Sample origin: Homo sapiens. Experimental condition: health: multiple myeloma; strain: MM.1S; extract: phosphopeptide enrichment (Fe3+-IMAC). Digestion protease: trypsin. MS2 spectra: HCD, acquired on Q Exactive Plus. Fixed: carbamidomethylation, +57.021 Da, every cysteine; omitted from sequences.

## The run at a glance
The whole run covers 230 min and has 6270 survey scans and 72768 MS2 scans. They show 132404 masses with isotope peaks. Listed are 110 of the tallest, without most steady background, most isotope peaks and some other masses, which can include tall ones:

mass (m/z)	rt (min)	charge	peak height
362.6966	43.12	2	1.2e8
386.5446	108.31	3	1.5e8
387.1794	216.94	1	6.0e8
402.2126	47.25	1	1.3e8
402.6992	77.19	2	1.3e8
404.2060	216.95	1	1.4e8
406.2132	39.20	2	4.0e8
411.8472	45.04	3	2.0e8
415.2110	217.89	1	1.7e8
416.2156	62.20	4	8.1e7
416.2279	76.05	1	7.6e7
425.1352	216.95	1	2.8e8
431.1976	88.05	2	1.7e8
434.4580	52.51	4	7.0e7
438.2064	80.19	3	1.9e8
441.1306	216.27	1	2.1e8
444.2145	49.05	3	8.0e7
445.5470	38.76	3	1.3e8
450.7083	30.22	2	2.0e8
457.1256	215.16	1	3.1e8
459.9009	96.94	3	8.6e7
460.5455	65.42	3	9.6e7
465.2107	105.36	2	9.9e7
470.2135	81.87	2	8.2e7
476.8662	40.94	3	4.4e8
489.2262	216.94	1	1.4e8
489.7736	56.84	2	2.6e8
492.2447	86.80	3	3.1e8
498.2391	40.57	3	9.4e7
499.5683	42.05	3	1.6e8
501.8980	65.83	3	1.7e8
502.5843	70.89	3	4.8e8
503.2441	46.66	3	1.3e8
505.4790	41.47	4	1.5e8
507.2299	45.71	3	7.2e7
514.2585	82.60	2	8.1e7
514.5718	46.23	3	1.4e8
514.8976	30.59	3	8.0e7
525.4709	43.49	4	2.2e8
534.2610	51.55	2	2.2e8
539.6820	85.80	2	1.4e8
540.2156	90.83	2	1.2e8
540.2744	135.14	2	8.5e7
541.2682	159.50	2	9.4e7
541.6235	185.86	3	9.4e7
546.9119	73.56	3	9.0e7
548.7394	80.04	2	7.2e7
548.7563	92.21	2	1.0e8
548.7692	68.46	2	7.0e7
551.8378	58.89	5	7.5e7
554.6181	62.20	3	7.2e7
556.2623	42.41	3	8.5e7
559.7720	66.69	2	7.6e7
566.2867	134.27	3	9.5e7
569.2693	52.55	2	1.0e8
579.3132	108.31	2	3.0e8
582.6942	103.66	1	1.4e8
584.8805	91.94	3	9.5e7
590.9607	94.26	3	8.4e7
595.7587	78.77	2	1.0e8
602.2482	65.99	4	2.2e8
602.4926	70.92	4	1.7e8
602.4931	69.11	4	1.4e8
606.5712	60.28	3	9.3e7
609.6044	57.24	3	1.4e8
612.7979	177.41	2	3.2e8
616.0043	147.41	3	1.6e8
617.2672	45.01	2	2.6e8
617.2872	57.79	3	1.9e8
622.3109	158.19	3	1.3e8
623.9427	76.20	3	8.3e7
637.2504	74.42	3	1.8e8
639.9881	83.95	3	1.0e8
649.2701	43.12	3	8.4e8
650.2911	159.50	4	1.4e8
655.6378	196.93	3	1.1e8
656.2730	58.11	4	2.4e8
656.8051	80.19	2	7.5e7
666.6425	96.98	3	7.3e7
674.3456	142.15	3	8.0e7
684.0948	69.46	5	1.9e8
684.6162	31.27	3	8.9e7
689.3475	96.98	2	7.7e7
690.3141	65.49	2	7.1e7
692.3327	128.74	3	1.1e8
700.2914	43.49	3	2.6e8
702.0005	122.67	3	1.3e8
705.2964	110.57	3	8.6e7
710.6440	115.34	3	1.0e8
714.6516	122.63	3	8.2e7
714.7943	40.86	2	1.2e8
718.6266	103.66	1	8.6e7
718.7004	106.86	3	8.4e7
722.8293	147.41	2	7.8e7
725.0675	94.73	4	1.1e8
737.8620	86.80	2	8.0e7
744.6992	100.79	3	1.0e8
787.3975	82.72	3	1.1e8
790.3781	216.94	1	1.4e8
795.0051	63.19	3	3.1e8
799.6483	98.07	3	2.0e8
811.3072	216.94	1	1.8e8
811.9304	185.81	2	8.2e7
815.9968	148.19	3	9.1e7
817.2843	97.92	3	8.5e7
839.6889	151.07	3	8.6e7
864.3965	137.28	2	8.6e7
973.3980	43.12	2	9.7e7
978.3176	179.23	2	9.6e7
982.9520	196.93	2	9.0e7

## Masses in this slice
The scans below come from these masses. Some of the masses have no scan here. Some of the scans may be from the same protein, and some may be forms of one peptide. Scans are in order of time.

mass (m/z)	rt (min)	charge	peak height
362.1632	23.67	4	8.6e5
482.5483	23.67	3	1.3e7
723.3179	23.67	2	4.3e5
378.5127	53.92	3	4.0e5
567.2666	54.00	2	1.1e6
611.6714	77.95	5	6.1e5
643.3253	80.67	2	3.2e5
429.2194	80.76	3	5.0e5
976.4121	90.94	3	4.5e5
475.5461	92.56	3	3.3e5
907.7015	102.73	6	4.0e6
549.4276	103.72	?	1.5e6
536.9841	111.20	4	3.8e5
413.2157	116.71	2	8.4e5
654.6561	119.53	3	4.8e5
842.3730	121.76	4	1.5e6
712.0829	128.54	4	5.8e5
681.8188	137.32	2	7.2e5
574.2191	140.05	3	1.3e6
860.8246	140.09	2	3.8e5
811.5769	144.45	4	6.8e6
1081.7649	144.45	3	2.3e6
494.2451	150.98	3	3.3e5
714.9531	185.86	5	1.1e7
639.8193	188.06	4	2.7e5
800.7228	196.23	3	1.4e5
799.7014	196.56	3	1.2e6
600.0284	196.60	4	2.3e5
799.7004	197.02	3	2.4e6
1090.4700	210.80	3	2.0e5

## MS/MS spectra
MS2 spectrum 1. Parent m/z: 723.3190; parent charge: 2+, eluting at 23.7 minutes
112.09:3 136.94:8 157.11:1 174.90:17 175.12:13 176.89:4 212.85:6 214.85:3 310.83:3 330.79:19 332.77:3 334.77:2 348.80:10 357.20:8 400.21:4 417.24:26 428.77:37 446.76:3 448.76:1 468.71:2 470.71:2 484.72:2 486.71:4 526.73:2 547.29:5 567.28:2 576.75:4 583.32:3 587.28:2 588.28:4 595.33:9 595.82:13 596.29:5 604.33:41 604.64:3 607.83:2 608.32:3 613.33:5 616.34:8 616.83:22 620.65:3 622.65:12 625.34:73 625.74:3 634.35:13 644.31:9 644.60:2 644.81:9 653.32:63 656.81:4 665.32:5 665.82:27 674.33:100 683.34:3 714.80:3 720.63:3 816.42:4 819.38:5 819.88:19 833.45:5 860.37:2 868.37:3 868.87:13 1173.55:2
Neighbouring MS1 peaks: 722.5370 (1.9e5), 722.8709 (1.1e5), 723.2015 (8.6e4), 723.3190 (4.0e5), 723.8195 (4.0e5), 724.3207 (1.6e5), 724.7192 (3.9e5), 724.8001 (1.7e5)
Candidates:
#1 RPASNVS(+79.97)AS(+79.97)IQR | 0.90
Annotation:
| m/z | ion |
|---|---|
| 112.09 | imm. R-NH3 |
| 157.11 | y1-H2O |
| 175.12 | y1 |
| 587.28 | b11-H3PO4++ |
| 596.29 | y11-H3PO4++ |
| 608.32 | b6-NH3 |
| 625.34 | b6 |
| 674.33 | p-H3PO4++ |
| 714.80 | p-NH3++ |
| 1173.55 | b11-H3PO4 |

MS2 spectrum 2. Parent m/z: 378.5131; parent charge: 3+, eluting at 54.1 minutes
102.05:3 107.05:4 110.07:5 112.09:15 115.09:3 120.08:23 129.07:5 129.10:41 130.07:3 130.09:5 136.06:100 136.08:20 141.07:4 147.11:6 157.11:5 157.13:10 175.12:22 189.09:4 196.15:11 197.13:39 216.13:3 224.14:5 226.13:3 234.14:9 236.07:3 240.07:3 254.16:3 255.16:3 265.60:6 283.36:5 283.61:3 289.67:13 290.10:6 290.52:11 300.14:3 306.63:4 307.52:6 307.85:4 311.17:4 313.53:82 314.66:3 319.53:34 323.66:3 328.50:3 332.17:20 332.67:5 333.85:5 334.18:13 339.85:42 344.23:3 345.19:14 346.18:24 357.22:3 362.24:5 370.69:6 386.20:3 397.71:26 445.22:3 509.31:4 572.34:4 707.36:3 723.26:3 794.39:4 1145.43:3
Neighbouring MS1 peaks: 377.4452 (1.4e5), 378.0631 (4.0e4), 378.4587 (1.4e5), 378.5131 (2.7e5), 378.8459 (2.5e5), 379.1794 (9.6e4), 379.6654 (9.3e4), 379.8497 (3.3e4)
Candidates:
#1 QLSES(+79.97)FKSK | 0.90
#2 QLS(+79.97)ESFKSK | 0.05
Annotation, assuming the first:
| m/z | ion |
|---|---|
| 102.05 | imm. E |
| 120.08 | imm. F |
| 129.10 | y1-H2O |
| 130.09 | y1-NH3 |
| 147.11 | y1 |
| 216.13 | y2-H2O |
| 224.14 | b2-H2O |
| 234.14 | y2 |
| 255.16 | y4++ |
| 289.67 | y5-H3PO4++ |
| 311.17 | b3-H2O |
| 344.23 | y3-H2O |
| 362.24 | y3 |
| 397.71 | y7-H3PO4++ |
| 445.22 | b8-H3PO4++ |
| 509.31 | y4 |
| 794.39 | y7-H3PO4 |

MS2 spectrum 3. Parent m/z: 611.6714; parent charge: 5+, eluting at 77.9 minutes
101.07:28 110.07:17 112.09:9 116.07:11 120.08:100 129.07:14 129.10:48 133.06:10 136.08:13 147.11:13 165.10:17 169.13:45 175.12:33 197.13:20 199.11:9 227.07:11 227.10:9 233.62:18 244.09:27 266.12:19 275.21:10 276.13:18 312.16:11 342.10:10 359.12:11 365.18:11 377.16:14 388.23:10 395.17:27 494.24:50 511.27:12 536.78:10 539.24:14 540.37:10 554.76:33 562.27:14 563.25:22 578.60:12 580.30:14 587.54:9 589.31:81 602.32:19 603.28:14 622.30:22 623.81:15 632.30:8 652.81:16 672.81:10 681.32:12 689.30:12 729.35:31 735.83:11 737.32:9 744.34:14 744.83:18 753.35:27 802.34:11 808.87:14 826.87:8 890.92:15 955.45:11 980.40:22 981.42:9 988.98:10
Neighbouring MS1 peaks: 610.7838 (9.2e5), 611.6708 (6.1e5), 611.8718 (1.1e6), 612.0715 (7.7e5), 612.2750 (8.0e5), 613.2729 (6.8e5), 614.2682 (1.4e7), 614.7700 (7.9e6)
Candidates:
#1 HQEVQDQDPVFQGSDSSGYQS(+79.97)DHKKK | 0.85
#2 HQEVQDQDPVFQGSDSS(+79.97)GYQSDHKKK | 0.10
Annotation, assuming the first:
| m/z | ion |
|---|---|
| 101.07 | imm. Q |
| 110.07 | imm. H |
| 120.08 | imm. F |
| 129.10 | y1-H2O |
| 136.08 | imm. Y |
| 147.11 | y1 |
| 266.12 | b2 |
| 275.21 | y2 |
| 312.16 | internal DPV |
| 377.16 | b3-H2O |
| 395.17 | b3 |
| 494.24 | b4 |
| 536.78 | y9-H3PO4++ |
| 539.24 | b9++ |
| 540.37 | y4 |
| 580.30 | y10-H3PO4++ |
| 622.30 | b5 |
| 623.81 | y11-H3PO4++ |
| 672.81 | y11++ |
| 681.32 | y12-H3PO4++ |
| 737.32 | b6 |
| 753.35 | y14-H3PO4++ |
| 802.34 | y14++ |
| 890.92 | y16-H3PO4++ |
| 980.40 | b8 |
| 988.98 | y18-H3PO4++ |

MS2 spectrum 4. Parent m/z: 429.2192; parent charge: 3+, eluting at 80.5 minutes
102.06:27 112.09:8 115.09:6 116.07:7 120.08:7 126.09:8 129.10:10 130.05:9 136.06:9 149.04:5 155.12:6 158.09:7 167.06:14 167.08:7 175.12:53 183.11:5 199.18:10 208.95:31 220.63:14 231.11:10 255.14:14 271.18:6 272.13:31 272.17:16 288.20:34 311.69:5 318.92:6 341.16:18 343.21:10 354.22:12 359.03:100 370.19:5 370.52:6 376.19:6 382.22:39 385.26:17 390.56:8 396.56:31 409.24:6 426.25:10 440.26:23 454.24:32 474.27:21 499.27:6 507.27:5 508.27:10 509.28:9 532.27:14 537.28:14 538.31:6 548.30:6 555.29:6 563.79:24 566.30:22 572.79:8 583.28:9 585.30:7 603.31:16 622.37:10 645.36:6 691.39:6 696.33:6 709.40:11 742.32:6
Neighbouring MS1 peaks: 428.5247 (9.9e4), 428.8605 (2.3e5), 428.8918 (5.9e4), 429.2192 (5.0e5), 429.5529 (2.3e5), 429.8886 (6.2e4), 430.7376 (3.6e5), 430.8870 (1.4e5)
Candidates:
#1 RPGAPSLS(+79.97)PAPR | 0.99
Annotation:
| m/z | ion |
|---|---|
| 112.09 | imm. R-NH3 |
| 158.09 | y1-NH3 |
| 175.12 | y1 |
| 220.63 | y4++ |
| 255.14 | y2-NH3 |
| 272.17 | y2 |
| 311.69 | y6-H3PO4++ |
| 343.21 | y3 |
| 354.22 | a4 |
| 382.22 | b4 |
| 396.56 | p-H3PO4+++ |
| 440.26 | y4 |
| 509.28 | y5-H3PO4 |
| 538.31 | a6 |
| 548.30 | b6-H2O |
| 566.30 | b6 |
| 622.37 | y6-H3PO4 |
| 709.40 | y7-H3PO4 |

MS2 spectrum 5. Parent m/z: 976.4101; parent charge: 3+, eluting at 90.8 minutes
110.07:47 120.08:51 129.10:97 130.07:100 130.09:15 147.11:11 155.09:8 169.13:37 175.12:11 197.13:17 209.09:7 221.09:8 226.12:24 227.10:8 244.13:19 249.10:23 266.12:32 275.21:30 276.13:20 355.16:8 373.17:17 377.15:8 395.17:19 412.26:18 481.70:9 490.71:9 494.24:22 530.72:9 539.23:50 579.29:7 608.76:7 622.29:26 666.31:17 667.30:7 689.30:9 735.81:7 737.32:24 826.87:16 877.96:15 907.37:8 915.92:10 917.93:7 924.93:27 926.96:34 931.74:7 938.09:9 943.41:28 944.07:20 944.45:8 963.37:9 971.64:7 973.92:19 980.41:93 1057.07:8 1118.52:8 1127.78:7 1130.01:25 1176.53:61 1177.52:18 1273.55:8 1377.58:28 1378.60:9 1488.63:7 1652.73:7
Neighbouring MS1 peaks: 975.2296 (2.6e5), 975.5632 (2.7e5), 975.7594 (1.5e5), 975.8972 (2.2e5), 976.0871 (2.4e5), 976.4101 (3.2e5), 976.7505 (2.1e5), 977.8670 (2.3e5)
Candidates:
#1 HQEVQDQDPVFQGSDSSGYQS(+79.97)DHKK picked at isotope +1 | 0.75
#2 HQEVQDQDPVFQGSDS(+79.97)SGYQSDHKK picked at isotope +1 | 0.10
#3 HQEVQDQDPVFQGSDSS(+79.97)GYQSDHKK picked at isotope +1 | 0.10
Annotation, assuming the first:
| m/z | ion |
|---|---|
| 110.07 | imm. H |
| 120.08 | imm. F |
| 129.10 | y1-H2O |
| 130.09 | y1-NH3 |
| 147.11 | y1 |
| 169.13 | internal PV-CO |
| 197.13 | internal PV |
| 221.09 | internal GY |
| 249.10 | b2-NH3 |
| 266.12 | b2 |
| 275.21 | y2 |
| 276.13 | internal FQ |
| 377.15 | b3-H2O |
| 395.17 | b3 |
| 412.26 | y3 |
| 481.70 | b8-H2O++ |
| 490.71 | b8++ |
| 494.24 | b4 |
| 530.72 | b9-NH3++ |
| 539.23 | b9++ |
| 608.76 | y10++ |
| 622.29 | b5 |
| 689.30 | y13-H3PO4++ |
| 737.32 | b6 |
| 826.87 | y15-H3PO4++ |
| 924.93 | y17-H3PO4++ |
| 943.41 | p-H3PO4+++ |
| 963.37 | b8-NH3 |
| 973.92 | y17++ |
| 980.41 | b8 |
| 1118.52 | y10-H3PO4 |
| 1176.53 | b10 |
| 1652.73 | y15-H3PO4 |

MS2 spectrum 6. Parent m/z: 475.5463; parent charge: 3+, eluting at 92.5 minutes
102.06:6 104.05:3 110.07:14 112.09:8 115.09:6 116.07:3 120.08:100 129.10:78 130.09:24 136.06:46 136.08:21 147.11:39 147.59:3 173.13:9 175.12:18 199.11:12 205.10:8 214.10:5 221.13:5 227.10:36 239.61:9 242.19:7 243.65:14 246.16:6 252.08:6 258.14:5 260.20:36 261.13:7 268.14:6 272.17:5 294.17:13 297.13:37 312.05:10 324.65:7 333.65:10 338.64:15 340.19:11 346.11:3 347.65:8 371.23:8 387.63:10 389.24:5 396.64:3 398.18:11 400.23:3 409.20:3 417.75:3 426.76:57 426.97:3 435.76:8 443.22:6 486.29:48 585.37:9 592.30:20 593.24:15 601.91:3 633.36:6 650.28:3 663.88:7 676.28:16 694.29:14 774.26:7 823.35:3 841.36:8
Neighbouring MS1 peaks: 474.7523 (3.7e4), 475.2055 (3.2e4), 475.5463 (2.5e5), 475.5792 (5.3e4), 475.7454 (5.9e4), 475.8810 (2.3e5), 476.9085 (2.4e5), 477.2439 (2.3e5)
Candidates:
#1 RHDS(+79.97)DTFPELK | 0.99
Annotation:
| m/z | ion |
|---|---|
| 102.06 | imm. E |
| 110.07 | imm. H |
| 112.09 | imm. R-NH3 |
| 120.08 | imm. F |
| 129.10 | y1-H2O |
| 130.09 | y1-NH3 |
| 147.11 | y1 |
| 147.59 | b2++ |
| 199.11 | internal PE-CO |
| 205.10 | b3++ |
| 227.10 | internal PE |
| 239.61 | b4-H3PO4++ |
| 242.19 | y2-H2O |
| 243.65 | y4++ |
| 260.20 | y2 |
| 294.17 | b2 |
| 297.13 | b5-H3PO4++ |
| 340.19 | internal PEL |
| 346.11 | b5++ |
| 347.65 | b6-H3PO4++ |
| 371.23 | y3-H2O |
| 387.63 | b6-H2O++ |
| 389.24 | y3 |
| 396.64 | b6++ |
| 409.20 | b3 |
| 486.29 | y4 |
| 593.24 | b5-H3PO4 |
| 633.36 | y5 |
| 694.29 | b6-H3PO4 |
| 774.26 | b6-H2O |
| 841.36 | b7-H3PO4 |

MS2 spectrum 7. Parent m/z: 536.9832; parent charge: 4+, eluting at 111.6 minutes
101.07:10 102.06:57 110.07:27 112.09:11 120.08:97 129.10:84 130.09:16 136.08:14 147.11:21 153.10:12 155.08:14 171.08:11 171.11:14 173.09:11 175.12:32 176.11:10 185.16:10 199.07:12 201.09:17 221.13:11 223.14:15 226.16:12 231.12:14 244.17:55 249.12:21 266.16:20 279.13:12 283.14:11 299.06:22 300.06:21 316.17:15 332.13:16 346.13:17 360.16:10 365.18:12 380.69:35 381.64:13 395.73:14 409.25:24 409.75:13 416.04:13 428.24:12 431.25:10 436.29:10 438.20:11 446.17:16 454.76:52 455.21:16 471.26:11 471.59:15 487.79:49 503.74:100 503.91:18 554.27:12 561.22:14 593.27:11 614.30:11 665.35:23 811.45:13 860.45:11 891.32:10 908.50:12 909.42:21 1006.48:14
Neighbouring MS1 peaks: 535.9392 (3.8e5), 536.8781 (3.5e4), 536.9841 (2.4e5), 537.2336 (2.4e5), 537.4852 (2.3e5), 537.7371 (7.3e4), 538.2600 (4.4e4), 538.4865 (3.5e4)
Candidates:
#1 KHS(+79.97)EEAEFTPPLKCS(+79.97)PK | 0.99
Annotation:
| m/z | ion |
|---|---|
| 102.06 | imm. E |
| 110.07 | imm. H |
| 120.08 | imm. F |
| 129.10 | y1-H2O |
| 130.09 | y1-NH3 |
| 147.11 | y1 |
| 173.09 | internal EA-CO |
| 201.09 | internal EA |
| 221.13 | internal FT-CO |
| 226.16 | y2-H2O |
| 244.17 | y2 |
| 249.12 | internal FT |
| 266.16 | b2 |
| 346.13 | b5++ |
| 381.64 | b6++ |
| 436.29 | internal PPLK |
| 446.17 | b7++ |
| 454.76 | y8-H3PO4++ |
| 455.21 | y7++ |
| 503.74 | y8++ |
| 554.27 | y9++ |
| 561.22 | b9-H2O++ |
| 593.27 | b5-H3PO4 |
| 811.45 | y7-H3PO4 |
| 891.32 | b7 |
| 908.50 | y8-H3PO4 |
| 909.42 | y7 |
| 1006.48 | y8 |

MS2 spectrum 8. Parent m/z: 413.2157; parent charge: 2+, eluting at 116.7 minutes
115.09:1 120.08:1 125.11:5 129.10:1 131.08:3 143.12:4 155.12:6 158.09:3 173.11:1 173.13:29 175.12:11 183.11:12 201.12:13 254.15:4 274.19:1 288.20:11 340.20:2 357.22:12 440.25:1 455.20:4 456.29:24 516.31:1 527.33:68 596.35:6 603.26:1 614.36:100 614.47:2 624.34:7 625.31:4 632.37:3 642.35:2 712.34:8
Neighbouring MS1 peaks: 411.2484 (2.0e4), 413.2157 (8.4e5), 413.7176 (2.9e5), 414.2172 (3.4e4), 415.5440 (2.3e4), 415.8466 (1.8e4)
Candidates:
#1 LSAVS(+79.97)LR | 0.99
Annotation:
| m/z | ion |
|---|---|
| 158.09 | y1-NH3 |
| 173.13 | a2 |
| 175.12 | y1 |
| 183.11 | b2-H2O |
| 201.12 | b2 |
| 254.15 | b3-H2O |
| 288.20 | y2 |
| 357.22 | y3-H3PO4 |
| 440.25 | b5-H3PO4 |
| 455.20 | y3 |
| 456.29 | y4-H3PO4 |
| 527.33 | y5-H3PO4 |
| 614.36 | y6-H3PO4 |
| 625.31 | y5 |
| 712.34 | y6 |

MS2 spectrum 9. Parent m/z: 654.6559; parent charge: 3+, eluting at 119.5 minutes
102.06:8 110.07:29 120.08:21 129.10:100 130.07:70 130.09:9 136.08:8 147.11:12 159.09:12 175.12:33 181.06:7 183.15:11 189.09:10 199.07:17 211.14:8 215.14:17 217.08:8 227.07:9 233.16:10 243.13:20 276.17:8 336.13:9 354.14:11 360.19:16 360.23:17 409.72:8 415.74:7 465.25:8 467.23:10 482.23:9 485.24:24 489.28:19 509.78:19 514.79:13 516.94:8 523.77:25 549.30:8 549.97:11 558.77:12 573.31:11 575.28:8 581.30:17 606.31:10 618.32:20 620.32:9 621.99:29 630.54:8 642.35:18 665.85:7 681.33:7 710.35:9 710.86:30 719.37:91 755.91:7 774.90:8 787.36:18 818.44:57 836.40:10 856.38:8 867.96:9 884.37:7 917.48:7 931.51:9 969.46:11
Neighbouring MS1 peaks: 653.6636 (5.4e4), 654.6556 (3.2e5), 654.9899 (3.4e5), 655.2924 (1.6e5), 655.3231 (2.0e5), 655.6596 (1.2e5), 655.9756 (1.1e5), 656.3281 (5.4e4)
Candidates:
#1 SEHKVWS(+79.97)PLVTEEGKR | 0.99
Annotation:
| m/z | ion |
|---|---|
| 102.06 | imm. E |
| 110.07 | imm. H |
| 159.09 | imm. W |
| 175.12 | y1 |
| 183.15 | internal PL-CO |
| 189.09 | a2 |
| 199.07 | b2-H2O |
| 211.14 | internal PL |
| 217.08 | b2 |
| 336.13 | b3-H2O |
| 354.14 | b3 |
| 360.19 | y6++ |
| 360.23 | y3 |
| 409.72 | y7++ |
| 467.23 | b8-H3PO4++ |
| 482.23 | b4 |
| 489.28 | y4 |
| 514.79 | y9++ |
| 523.77 | b9-H3PO4++ |
| 549.30 | y10-H3PO4++ |
| 573.31 | b10-H3PO4++ |
| 581.30 | b5 |
| 618.32 | y5 |
| 621.99 | p-H3PO4+++ |
| 642.35 | y11-H3PO4++ |
| 719.37 | y6 |
| 818.44 | y7 |
| 836.40 | b7-H3PO4 |
| 931.51 | y8 |

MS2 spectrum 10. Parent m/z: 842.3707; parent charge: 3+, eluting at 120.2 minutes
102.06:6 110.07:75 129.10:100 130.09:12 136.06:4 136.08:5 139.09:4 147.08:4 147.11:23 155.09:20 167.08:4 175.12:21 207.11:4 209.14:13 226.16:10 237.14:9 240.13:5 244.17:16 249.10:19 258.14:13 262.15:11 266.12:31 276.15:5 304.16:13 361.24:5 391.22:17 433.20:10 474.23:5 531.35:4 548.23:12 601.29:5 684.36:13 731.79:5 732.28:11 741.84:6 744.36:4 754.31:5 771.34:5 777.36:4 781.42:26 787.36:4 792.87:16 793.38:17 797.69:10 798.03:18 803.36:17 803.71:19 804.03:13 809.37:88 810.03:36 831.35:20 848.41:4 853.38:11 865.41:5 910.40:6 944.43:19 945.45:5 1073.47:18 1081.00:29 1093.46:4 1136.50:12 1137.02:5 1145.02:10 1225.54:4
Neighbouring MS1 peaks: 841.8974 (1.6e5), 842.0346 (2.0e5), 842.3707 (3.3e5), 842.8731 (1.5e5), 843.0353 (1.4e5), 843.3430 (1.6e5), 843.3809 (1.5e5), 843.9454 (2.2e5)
Candidates:
#1 HQSESQGVGLSDKELVS(+79.97)DDEER picked at isotope +1 | 0.99
Annotation:
| m/z | ion |
|---|---|
| 102.06 | imm. E |
| 110.07 | imm. H |
| 175.12 | y1 |
| 240.13 | internal KE-H2O |
| 249.10 | b2-NH3 |
| 258.14 | internal KE |
| 266.12 | b2 |
| 304.16 | y2 |
| 433.20 | y3 |
| 548.23 | y4 |
| 601.29 | y10-H3PO4++ |
| 732.28 | y6-H3PO4 |
| 741.84 | b14++ |
| 754.31 | b7 |
| 787.36 | y14-H3PO4++ |
| 809.37 | p-H3PO4+++ |
| 831.35 | y7-H3PO4 |
| 853.38 | b8 |
| 865.41 | y16-H3PO4++ |
| 910.40 | b9 |
| 944.43 | y8-H3PO4 |
| 1073.47 | y9-H3PO4 |
| 1081.00 | y20-H3PO4++ |
| 1145.02 | y21-H3PO4++ |
| 1225.54 | b12 |

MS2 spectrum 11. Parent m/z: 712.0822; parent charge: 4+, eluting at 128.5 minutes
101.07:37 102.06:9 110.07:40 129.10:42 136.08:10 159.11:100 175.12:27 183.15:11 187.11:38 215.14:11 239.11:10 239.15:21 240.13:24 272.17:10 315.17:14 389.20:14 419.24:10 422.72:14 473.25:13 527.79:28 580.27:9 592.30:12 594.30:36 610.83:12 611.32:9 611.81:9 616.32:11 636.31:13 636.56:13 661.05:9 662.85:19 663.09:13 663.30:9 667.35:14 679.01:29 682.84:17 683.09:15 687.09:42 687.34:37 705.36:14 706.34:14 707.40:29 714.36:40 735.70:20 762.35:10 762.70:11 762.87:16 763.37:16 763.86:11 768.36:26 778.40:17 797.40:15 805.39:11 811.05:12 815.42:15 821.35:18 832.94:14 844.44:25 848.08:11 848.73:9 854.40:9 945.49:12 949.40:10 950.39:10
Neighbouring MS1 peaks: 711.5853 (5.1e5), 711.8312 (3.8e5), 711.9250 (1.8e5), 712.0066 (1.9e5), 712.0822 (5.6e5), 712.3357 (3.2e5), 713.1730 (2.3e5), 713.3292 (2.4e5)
Candidates:
#1 SVQKGELSRS(+79.97)PS(+79.97)PFTHTHLAQGYR picked at isotope +2 | 0.75
#2 SVQKGELS(+79.97)RSPS(+79.97)PFTHTHLAQGYR picked at isotope +2 | 0.10
Annotation, assuming the first:
| m/z | ion |
|---|---|
| 101.07 | imm. Q |
| 102.06 | imm. E |
| 110.07 | imm. H |
| 136.08 | imm. Y |
| 159.11 | a2 |
| 175.12 | y1 |
| 187.11 | b2 |
| 239.11 | internal TH |
| 315.17 | b3 |
| 422.72 | y7++ |
| 473.25 | y8++ |
| 527.79 | b10-H3PO4++ |
| 592.30 | y10++ |
| 594.30 | y5 |
| 611.32 | b6-H2O |
| 687.09 | p-H3PO4++++ |
| 687.34 | p-H3PO4++++ isotope |
| 705.36 | y12-H2O++ |
| 714.36 | y12++ |
| 797.40 | y14-H3PO4++ |
| 844.44 | y7 |
| 945.49 | y8 |

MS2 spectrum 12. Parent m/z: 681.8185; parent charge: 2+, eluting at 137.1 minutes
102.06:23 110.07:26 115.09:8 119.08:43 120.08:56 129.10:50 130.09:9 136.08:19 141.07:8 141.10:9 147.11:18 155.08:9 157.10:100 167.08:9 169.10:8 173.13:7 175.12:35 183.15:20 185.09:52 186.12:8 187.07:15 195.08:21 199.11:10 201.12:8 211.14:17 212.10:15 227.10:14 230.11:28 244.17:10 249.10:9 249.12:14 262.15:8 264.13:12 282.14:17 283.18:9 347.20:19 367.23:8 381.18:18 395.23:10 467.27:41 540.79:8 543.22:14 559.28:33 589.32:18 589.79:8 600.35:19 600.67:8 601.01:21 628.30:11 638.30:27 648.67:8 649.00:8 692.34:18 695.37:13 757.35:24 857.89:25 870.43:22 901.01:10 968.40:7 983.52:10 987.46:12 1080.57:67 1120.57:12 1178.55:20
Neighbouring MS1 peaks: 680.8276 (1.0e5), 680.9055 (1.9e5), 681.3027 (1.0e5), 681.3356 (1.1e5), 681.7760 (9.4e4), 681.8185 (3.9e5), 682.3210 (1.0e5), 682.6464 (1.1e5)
Candidates:
#1 SPPLLES(+79.97)PDATR | 0.99
Annotation:
| m/z | ion |
|---|---|
| 102.06 | imm. E |
| 157.10 | a2 |
| 167.08 | b2-H2O |
| 175.12 | y1 |
| 183.15 | internal PL-CO |
| 185.09 | b2 |
| 187.07 | internal DA |
| 211.14 | internal PL |
| 264.13 | b3-H2O |
| 282.14 | b3 |
| 347.20 | y3 |
| 367.23 | a4 |
| 395.23 | b4 |
| 540.79 | y10-H3PO4++ |
| 559.28 | y5 |
| 589.32 | y11-H3PO4++ |
| 628.30 | y6-H3PO4 |
| 638.30 | y11++ |
| 757.35 | y7-H3PO4 |
| 870.43 | y8-H3PO4 |
| 968.40 | y8 |
| 983.52 | y9-H3PO4 |
| 1080.57 | y10-H3PO4 |
| 1178.55 | y10 |

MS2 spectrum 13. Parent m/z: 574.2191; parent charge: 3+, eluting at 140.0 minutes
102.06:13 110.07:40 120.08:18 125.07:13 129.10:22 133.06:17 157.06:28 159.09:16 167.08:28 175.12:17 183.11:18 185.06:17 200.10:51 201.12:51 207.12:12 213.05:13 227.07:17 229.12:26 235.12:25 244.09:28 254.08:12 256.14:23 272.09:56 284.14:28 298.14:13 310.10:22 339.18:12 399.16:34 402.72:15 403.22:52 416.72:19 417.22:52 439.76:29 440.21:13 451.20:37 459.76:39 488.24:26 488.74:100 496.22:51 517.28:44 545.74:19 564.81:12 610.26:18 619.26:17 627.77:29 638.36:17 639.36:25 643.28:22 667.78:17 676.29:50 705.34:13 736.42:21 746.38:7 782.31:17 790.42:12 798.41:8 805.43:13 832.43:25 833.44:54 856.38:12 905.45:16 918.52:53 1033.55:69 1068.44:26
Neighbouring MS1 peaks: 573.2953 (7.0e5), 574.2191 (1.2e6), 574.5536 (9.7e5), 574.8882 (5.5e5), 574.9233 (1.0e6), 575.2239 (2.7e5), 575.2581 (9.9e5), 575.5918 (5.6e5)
Candidates:
#1 SS(+79.97)DPWSNSHFPHEN | 0.60
#2 S(+79.97)SDPWSNSHFPHEN | 0.35
Annotation, assuming the first:
| m/z | ion |
|---|---|
| 102.06 | imm. E |
| 110.07 | imm. H |
| 120.08 | imm. F |
| 133.06 | y1 |
| 157.06 | b2-H3PO4 |
| 159.09 | imm. W |
| 244.09 | y2-H2O |
| 272.09 | b3-H3PO4 |
| 399.16 | y3 |
| 451.20 | y11+++ |
| 496.22 | y4 |
| 627.77 | y10++ |
| 643.28 | y5 |
| 667.78 | y11-NH3++ |
| 676.29 | y11++ |
| 1068.44 | y9 |

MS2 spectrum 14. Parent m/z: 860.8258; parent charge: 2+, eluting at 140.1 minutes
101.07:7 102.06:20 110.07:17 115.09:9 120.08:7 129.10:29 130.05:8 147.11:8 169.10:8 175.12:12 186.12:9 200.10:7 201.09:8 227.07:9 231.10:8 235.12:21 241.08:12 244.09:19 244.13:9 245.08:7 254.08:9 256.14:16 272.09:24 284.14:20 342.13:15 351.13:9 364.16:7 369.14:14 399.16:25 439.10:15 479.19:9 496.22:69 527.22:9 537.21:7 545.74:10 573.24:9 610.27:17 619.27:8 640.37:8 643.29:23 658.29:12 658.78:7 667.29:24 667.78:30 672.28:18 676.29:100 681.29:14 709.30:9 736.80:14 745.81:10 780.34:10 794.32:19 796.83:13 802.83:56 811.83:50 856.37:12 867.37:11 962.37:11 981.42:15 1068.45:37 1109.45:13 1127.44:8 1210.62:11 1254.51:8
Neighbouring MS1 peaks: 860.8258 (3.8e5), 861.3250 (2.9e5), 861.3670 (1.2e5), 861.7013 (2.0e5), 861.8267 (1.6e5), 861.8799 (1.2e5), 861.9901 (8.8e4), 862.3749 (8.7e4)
Candidates:
#1 SS(+79.97)DPWSNSHFPHEN | 0.55
#2 S(+79.97)SDPWSNSHFPHEN | 0.45
Annotation, assuming the first:
| m/z | ion |
|---|---|
| 102.06 | imm. E |
| 110.07 | imm. H |
| 120.08 | imm. F |
| 235.12 | internal PH |
| 244.09 | y2-H2O |
| 245.08 | y2-NH3 |
| 256.14 | internal PW-CO |
| 272.09 | b3-H3PO4 |
| 284.14 | internal PW |
| 364.16 | internal PHE |
| 369.14 | b4-H3PO4 |
| 399.16 | y3 |
| 479.19 | y4-NH3 |
| 496.22 | y4 |
| 643.29 | y5 |
| 667.29 | y11-H2O++ |
| 667.78 | y11-NH3++ |
| 676.29 | y11++ |
| 681.29 | b12-H3PO4++ |
| 709.30 | internal PWSNSH |
| 745.81 | b13-H3PO4++ |
| 780.34 | y6 |
| 811.83 | p-H3PO4++ |
| 867.37 | y7 |
| 981.42 | y8 |
| 1068.45 | y9 |
| 1127.44 | b10-H3PO4 |
| 1254.51 | y10 |

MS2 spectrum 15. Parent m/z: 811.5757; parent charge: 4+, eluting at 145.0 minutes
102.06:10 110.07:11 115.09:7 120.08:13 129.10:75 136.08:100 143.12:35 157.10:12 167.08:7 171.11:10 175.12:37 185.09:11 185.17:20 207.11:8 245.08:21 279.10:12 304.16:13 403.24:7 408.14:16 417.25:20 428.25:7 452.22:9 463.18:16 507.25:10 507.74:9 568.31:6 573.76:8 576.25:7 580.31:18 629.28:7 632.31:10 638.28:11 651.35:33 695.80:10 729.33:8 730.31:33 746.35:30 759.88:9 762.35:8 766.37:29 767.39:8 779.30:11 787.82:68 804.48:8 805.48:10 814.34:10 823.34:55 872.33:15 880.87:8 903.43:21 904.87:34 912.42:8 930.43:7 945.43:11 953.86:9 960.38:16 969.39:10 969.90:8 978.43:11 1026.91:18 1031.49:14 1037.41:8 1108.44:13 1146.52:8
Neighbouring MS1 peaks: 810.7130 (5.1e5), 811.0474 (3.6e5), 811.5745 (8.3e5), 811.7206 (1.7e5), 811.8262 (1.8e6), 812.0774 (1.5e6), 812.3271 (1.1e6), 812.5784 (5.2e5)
Candidates:
#1 GLKEGM(+15.99)NPSYDEYADS(+79.97)DEDQHDAYLER | 0.99
Annotation:
| m/z | ion |
|---|---|
| 102.06 | imm. E |
| 110.07 | imm. H |
| 136.08 | imm. Y |
| 143.12 | a2 |
| 157.10 | internal PS-CO |
| 167.08 | internal PS-H2O |
| 171.11 | b2 |
| 175.12 | y1 |
| 185.09 | internal PS |
| 245.08 | internal DE |
| 279.10 | internal YD |
| 304.16 | y2 |
| 408.14 | internal YDE |
| 417.25 | y3 |
| 428.25 | b4 |
| 452.22 | y7++ |
| 463.18 | internal PSYD |
| 507.74 | y8-NH3++ |
| 568.31 | b6-CH4SO |
| 573.76 | y9++ |
| 580.31 | y4 |
| 629.28 | y10-H2O++ |
| 632.31 | b6 |
| 638.28 | y10++ |
| 651.35 | y5 |
| 695.80 | y11++ |
| 729.33 | b7-NH3 |
| 730.31 | y12-H3PO4++ |
| 746.35 | b7 |
| 766.37 | y6 |
| 779.30 | y12++ |
| 787.82 | y13-H3PO4++ |
| 823.34 | y14-H3PO4++ |
| 872.33 | y14++ |
| 903.43 | y7 |
| 904.87 | y15-H3PO4++ |
| 912.42 | b9-H2O |
| 930.43 | b9 |
| 953.86 | y15++ |
| 969.39 | y16-H3PO4++ |
| 1026.91 | y17-H3PO4++ |
| 1031.49 | y8 |
| 1108.44 | y18-H3PO4++ |
| 1146.52 | y9 |

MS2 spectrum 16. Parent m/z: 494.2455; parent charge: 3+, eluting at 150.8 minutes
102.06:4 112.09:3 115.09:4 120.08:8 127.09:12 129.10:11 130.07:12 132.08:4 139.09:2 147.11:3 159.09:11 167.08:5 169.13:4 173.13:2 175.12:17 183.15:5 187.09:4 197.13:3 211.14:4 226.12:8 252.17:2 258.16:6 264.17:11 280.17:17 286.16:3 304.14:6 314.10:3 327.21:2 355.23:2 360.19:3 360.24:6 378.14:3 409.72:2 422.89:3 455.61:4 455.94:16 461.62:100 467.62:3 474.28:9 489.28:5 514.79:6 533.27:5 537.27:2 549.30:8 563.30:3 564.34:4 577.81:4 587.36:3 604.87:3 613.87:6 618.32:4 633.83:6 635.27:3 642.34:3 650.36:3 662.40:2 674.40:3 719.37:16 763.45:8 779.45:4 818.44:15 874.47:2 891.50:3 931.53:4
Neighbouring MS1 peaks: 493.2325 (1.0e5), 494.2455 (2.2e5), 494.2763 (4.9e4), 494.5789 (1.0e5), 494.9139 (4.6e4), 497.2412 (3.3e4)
Against scan 9, this peptide measures about 481.23 Da lighter. Shared peaks include that scan's y4, y5, y6, y6++, y7, y7++, y8 and y9++.
Candidates:
#1 VWS(+79.97)PLVTEEGKR | 0.99
Annotation:
| m/z | ion |
|---|---|
| 102.06 | imm. E |
| 112.09 | imm. R-NH3 |
| 159.09 | imm. W |
| 175.12 | y1 |
| 258.16 | a2 |
| 286.16 | b2 |
| 360.19 | y6++ |
| 360.24 | y3 |
| 378.14 | internal S(+79.97)PL |
| 409.72 | y7++ |
| 489.28 | y4 |
| 514.79 | y9++ |
| 549.30 | y10-H3PO4++ |
| 618.32 | y5 |
| 642.34 | y11-H3PO4++ |
| 719.37 | y6 |
| 818.44 | y7 |
| 931.53 | y8 |

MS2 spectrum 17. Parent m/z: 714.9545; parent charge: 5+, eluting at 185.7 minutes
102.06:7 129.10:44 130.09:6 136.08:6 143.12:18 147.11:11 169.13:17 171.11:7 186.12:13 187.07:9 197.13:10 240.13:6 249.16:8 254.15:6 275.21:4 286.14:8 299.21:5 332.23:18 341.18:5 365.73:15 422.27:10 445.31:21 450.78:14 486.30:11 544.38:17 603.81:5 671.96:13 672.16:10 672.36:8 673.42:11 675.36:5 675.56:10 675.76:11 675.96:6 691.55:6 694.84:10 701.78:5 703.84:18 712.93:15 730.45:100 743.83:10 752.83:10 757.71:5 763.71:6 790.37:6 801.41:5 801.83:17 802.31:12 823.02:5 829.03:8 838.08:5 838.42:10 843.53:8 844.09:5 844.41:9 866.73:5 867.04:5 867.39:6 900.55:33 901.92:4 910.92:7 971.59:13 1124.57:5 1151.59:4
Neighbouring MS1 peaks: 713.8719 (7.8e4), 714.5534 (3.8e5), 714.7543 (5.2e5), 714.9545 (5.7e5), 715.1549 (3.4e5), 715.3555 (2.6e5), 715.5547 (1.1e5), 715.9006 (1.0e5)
Candidates: no peptide assigned

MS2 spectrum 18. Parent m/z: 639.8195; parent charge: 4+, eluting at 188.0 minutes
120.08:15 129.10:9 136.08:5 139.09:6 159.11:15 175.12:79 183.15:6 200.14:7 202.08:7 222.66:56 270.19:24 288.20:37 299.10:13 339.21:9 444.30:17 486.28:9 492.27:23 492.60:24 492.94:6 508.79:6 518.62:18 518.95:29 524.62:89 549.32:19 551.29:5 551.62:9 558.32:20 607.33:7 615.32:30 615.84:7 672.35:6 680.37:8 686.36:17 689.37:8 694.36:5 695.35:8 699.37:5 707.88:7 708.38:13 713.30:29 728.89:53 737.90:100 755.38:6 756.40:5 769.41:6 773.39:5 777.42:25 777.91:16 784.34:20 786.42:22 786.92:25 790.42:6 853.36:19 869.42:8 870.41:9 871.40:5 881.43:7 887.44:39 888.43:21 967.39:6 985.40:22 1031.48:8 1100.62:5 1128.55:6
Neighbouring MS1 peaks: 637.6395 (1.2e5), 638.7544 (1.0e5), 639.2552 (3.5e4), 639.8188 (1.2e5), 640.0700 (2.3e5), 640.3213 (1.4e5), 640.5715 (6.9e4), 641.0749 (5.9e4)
Candidates:
#1 RLS(+79.97)FEASNPPFDVGRPFDLRR | 0.99
Annotation:
| m/z | ion |
|---|---|
| 120.08 | imm. F |
| 175.12 | y1 |
| 202.08 | internal SN |
| 222.66 | y3++ |
| 270.19 | b2 |
| 339.21 | b3-H3PO4 |
| 444.30 | y3 |
| 486.28 | b4-H3PO4 |
| 492.27 | y12+++ |
| 492.60 | y12+++ isotope |
| 508.79 | y8++ |
| 524.62 | y13+++ |
| 549.32 | y9-H2O++ |
| 558.32 | y9++ |
| 607.33 | y10-NH3++ |
| 615.32 | y16+++ |
| 615.84 | y10++ |
| 680.37 | y11-H2O++ |
| 686.36 | b6-H3PO4 |
| 689.37 | y11++ |
| 713.30 | b5 |
| 728.89 | y12-H2O++ |
| 737.90 | y12++ |
| 773.39 | b7-H3PO4 |
| 777.42 | y13-H2O++ |
| 777.91 | y13-NH3++ |
| 784.34 | b6 |
| 786.42 | y13++ |
| 786.92 | y13++ isotope |
| 853.36 | b7-H2O |
| 887.44 | b8-H3PO4 |
| 985.40 | b8 |

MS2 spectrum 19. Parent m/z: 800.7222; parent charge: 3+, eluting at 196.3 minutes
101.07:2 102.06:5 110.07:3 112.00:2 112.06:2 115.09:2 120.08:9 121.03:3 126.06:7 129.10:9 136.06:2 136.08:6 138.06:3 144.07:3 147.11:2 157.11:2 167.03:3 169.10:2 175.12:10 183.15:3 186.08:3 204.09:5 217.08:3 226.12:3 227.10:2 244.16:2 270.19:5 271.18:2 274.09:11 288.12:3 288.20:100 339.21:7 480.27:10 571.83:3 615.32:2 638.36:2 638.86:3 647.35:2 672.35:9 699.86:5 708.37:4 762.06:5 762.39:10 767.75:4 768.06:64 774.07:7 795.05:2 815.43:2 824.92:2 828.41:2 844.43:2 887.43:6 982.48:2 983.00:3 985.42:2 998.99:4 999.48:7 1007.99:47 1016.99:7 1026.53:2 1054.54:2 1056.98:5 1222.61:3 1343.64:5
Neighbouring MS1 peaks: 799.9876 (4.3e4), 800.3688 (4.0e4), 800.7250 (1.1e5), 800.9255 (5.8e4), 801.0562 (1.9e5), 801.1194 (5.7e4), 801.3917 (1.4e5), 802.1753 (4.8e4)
Relative to scan 18, this peptide measures about 156.10 Da lighter. The peaks in common include scan 18's b2, b8 and y1. Moved by the same mass, divided by the ion's charge: that scan's y3 to 288.20 (y2 here), y9++ to 480.27 (y8++ here), y13++ to 708.37 (y12++ here).
Candidates:
#1 RLS(+79.97)FEASNPPFDVGRPFDLR | 0.90
Annotation:
| m/z | ion |
|---|---|
| 102.06 | imm. E |
| 120.08 | imm. F |
| 157.11 | y1-H2O |
| 175.12 | y1 |
| 270.19 | b2 |
| 271.18 | y2-NH3 |
| 288.12 | internal EAS |
| 288.20 | y2 |
| 339.21 | b3-H3PO4 |
| 480.27 | y8++ |
| 615.32 | b5-H3PO4 |
| 647.35 | y5 |
| 672.35 | internal PFDVGR |
| 699.86 | y12-NH3++ |
| 708.37 | y12++ |
| 768.06 | p-H3PO4+++ |
| 795.05 | p-NH3+++ |
| 828.41 | b15-H3PO4++ |
| 844.43 | y15++ |
| 887.43 | b8-H3PO4 |
| 982.48 | y17++ |
| 985.42 | b8 |
| 999.48 | b17++ |
| 1007.99 | b18-H3PO4++ |
| 1016.99 | y18-H3PO4++ |
| 1056.98 | b18++ |
| 1343.64 | b12-H3PO4 |

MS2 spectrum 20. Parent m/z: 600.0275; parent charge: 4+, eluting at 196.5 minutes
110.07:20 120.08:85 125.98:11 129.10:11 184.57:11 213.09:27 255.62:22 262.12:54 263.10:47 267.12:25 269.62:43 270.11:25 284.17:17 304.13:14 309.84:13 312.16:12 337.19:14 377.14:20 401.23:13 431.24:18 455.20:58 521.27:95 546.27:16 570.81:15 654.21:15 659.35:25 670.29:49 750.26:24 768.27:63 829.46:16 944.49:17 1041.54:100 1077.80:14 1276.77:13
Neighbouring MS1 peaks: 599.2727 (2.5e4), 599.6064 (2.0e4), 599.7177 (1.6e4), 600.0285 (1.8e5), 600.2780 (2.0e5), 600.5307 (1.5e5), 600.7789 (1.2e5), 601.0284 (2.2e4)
Candidates:
#1 RGGS(+79.97)DTNLNFDVPDGILDFHK | 0.98
Annotation:
| m/z | ion |
|---|---|
| 110.07 | imm. H |
| 120.08 | imm. F |
| 129.10 | y1-H2O |
| 213.09 | internal PD |
| 262.12 | internal NF |
| 263.10 | internal FD |
| 270.11 | internal PDG |
| 284.17 | y2 |
| 312.16 | internal DVP |
| 377.14 | internal NFD |
| 431.24 | y3 |
| 455.20 | b5-H3PO4 |
| 521.27 | y9++ |
| 546.27 | y4 |
| 570.81 | y10++ |
| 659.35 | y5 |
| 670.29 | b7-H3PO4 |
| 750.26 | b7-H2O |
| 768.27 | b7 |
| 829.46 | y7 |
| 944.49 | y8 |
| 1041.54 | y9 |

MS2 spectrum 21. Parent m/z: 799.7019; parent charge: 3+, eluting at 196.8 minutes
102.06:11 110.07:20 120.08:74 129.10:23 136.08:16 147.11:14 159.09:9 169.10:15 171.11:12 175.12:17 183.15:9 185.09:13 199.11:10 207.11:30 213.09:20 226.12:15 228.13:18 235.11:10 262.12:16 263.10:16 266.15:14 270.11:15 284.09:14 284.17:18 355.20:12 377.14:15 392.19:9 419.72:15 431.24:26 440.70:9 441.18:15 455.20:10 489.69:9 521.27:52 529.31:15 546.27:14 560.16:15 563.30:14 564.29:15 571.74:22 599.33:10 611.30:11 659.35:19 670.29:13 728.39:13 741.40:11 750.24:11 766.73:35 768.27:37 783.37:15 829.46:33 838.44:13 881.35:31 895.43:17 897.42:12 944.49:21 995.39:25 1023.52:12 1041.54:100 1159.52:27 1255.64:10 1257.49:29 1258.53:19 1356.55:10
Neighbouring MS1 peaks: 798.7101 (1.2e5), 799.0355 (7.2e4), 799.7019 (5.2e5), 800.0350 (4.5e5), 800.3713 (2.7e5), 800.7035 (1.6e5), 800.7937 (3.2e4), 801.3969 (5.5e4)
The same neutral mass as scan 20, at another charge and at about the same time. Recurring here: that scan's y2, y3, y4, y5, y7, y8, y9 and y9++.
Candidates:
#1 RGGS(+79.97)DTNLNFDVPDGILDFHK | 0.90
#2 RGGSDT(+79.97)NLNFDVPDGILDFHK | 0.05
Annotation, assuming the first:
| m/z | ion |
|---|---|
| 110.07 | imm. H |
| 120.08 | imm. F |
| 129.10 | y1-H2O |
| 147.11 | y1 |
| 171.11 | internal GI |
| 185.09 | internal PD-CO |
| 213.09 | internal PD |
| 228.13 | internal NL |
| 235.11 | internal FD-CO |
| 262.12 | internal NF |
| 263.10 | internal FD |
| 270.11 | internal PDG |
| 284.17 | y2 |
| 377.14 | internal NFD |
| 392.19 | b8-H3PO4++ |
| 431.24 | y3 |
| 441.18 | b8++ |
| 455.20 | b5-H3PO4 |
| 489.69 | b9-NH3++ |
| 521.27 | y9++ |
| 546.27 | y4 |
| 571.74 | b10++ |
| 611.30 | internal PDGILD |
| 659.35 | y5 |
| 670.29 | b7-H3PO4 |
| 750.24 | b7-H2O |
| 768.27 | b7 |
| 783.37 | b8-H3PO4 |
| 829.46 | y7 |
| 881.35 | b8 |
| 897.42 | b9-H3PO4 |
| 944.49 | y8 |
| 995.39 | b9 |
| 1023.52 | y9-H2O |
| 1041.54 | y9 |
| 1159.52 | b11-H3PO4 |
| 1255.64 | y11 |
| 1257.49 | b11 |
| 1356.55 | b12 |

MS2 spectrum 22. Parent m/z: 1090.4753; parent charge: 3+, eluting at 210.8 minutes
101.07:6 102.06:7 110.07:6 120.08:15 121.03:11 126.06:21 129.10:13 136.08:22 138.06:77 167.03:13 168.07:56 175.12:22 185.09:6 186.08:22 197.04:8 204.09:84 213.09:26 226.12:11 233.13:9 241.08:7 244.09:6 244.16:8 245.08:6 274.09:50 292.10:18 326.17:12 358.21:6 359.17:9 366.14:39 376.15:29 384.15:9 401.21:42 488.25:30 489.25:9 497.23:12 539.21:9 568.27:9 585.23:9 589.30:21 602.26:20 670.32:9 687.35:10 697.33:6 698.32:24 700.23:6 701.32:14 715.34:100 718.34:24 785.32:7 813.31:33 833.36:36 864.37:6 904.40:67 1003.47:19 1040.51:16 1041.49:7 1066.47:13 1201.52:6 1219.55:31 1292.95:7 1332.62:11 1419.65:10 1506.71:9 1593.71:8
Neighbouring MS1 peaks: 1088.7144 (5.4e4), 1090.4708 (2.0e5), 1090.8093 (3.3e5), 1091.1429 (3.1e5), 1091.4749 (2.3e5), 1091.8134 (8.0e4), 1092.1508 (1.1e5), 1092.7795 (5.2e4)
Candidates:
#1 FAS(+79.97)AENIPDLPYDYSSSLESVADETSPER | 0.99
Annotation:
| m/z | ion |
|---|---|
| 102.06 | imm. E |
| 120.08 | imm. F |
| 136.08 | imm. Y |
| 175.12 | y1 |
| 185.09 | internal SP |
| 213.09 | internal PD |
| 244.09 | internal EN |
| 245.08 | internal DE |
| 326.17 | internal IPD |
| 359.17 | b4-H3PO4 |
| 376.15 | internal PYD |
| 401.21 | y3 |
| 488.25 | y4 |
| 539.21 | internal PYDY |
| 589.30 | y5 |
| 602.26 | b6-H3PO4 |
| 700.23 | b6 |
| 701.32 | y6-NH3 |
| 715.34 | b7-H3PO4 |
| 718.34 | y6 |
| 785.32 | a7 |
| 813.31 | b7 |
| 833.36 | y7 |
| 904.40 | y8 |
| 1003.47 | y9 |
| 1040.51 | b10-H3PO4 |
| 1066.47 | y19++ |
| 1201.52 | y11-H2O |
| 1219.55 | y11 |
| 1332.62 | y12 |
| 1419.65 | y13 |
| 1506.71 | y14 |
| 1593.71 | y15 |

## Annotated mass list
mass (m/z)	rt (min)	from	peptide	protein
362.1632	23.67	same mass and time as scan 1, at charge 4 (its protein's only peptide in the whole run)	RPASNVS(+79.97)AS(+79.97)IQR	LAMA4 (rests on one peptide)
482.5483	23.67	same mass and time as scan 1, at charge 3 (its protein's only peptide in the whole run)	RPASNVS(+79.97)AS(+79.97)IQR	LAMA4 (rests on one peptide)
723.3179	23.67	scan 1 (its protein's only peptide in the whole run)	RPASNVS(+79.97)AS(+79.97)IQR	LAMA4 (rests on one peptide)
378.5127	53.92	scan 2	QLSES(+79.97)FKSK (site uncertain)	SSRP1
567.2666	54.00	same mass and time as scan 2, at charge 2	QLSES(+79.97)FKSK (site uncertain)	SSRP1
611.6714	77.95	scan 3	HQEVQDQDPVFQGSDSSGYQS(+79.97)DHKKK (site uncertain)	POLR1F
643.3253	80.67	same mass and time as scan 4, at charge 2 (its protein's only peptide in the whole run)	RPGAPSLS(+79.97)PAPR	DCAF10 (rests on one peptide)
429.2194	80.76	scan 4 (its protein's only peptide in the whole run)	RPGAPSLS(+79.97)PAPR	DCAF10 (rests on one peptide)
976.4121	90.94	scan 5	HQEVQDQDPVFQGSDSSGYQS(+79.97)DHKK picked at isotope +1 (site uncertain)	POLR1F
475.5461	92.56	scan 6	RHDS(+79.97)DTFPELK	BRCA1
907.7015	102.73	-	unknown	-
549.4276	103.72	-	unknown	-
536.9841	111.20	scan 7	KHS(+79.97)EEAEFTPPLKCS(+79.97)PK	POLR1F
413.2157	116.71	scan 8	LSAVS(+79.97)LR	SNX17
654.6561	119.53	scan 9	SEHKVWS(+79.97)PLVTEEGKR	PDLIM1
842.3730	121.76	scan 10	HQSESQGVGLSDKELVS(+79.97)DDEER picked at isotope +1	BRCA1
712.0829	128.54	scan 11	SVQKGELSRS(+79.97)PS(+79.97)PFTHTHLAQGYR picked at isotope +2 (site uncertain)	BRCA1
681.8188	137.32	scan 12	SPPLLES(+79.97)PDATR	SNX17
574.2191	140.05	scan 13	SS(+79.97)DPWSNSHFPHEN (site uncertain)	TMEM131
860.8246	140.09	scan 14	SS(+79.97)DPWSNSHFPHEN (site uncertain)	TMEM131
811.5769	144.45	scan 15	GLKEGM(+15.99)NPSYDEYADS(+79.97)DEDQHDAYLER	SSRP1
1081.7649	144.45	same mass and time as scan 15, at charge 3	GLKEGM(+15.99)NPSYDEYADS(+79.97)DEDQHDAYLER	SSRP1
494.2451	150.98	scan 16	VWS(+79.97)PLVTEEGKR	PDLIM1
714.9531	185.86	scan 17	unknown	-
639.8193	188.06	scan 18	RLS(+79.97)FEASNPPFDVGRPFDLRR	TMEM131
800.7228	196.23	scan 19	RLS(+79.97)FEASNPPFDVGRPFDLR	TMEM131
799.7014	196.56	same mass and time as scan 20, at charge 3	RGGS(+79.97)DTNLNFDVPDGILDFHK	TMCC3
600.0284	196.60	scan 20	RGGS(+79.97)DTNLNFDVPDGILDFHK	TMCC3
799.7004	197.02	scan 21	RGGS(+79.97)DTNLNFDVPDGILDFHK (site uncertain)	TMCC3
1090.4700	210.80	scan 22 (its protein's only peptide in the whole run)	FAS(+79.97)AENIPDLPYDYSSSLESVADETSPER	HLCS (rests on one peptide)

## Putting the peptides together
- Scans 2 and 15: 2 peptides of FACT complex subunit SSRP1 (SSRP1, Q08945). These scans cover residues 429-455 and 655-663 of its 709 residues.
- Scans 3, 5 and 7: 3 peptides of DNA-directed RNA polymerase I subunit RPA43 (POLR1F, Q3B726). These scans cover residues 284-309 and 314-330 of its 338 residues.
- Scans 6, 10 and 11: 3 peptides of Breast cancer type 1 susceptibility protein (BRCA1, P38398). These scans cover residues 691-701, 1180-1203 and 1326-1347 of its 1863 residues.
- Scans 8 and 12: 2 peptides of Sorting nexin-17 (SNX17, Q15036). These scans cover residues 415-426 and 436-442 of its 470 residues.
- Scans 9 and 16: 2 peptides of PDZ and LIM domain protein 1 (PDLIM1, O00151). These scans cover residues 84-99 of its 329 residues.
- Scans 13, 14, 18 and 19: 3 peptides of Transmembrane protein 131 (TMEM131, Q92545). These scans cover residues 1153-1173 and 1870-1883 of its 1883 residues.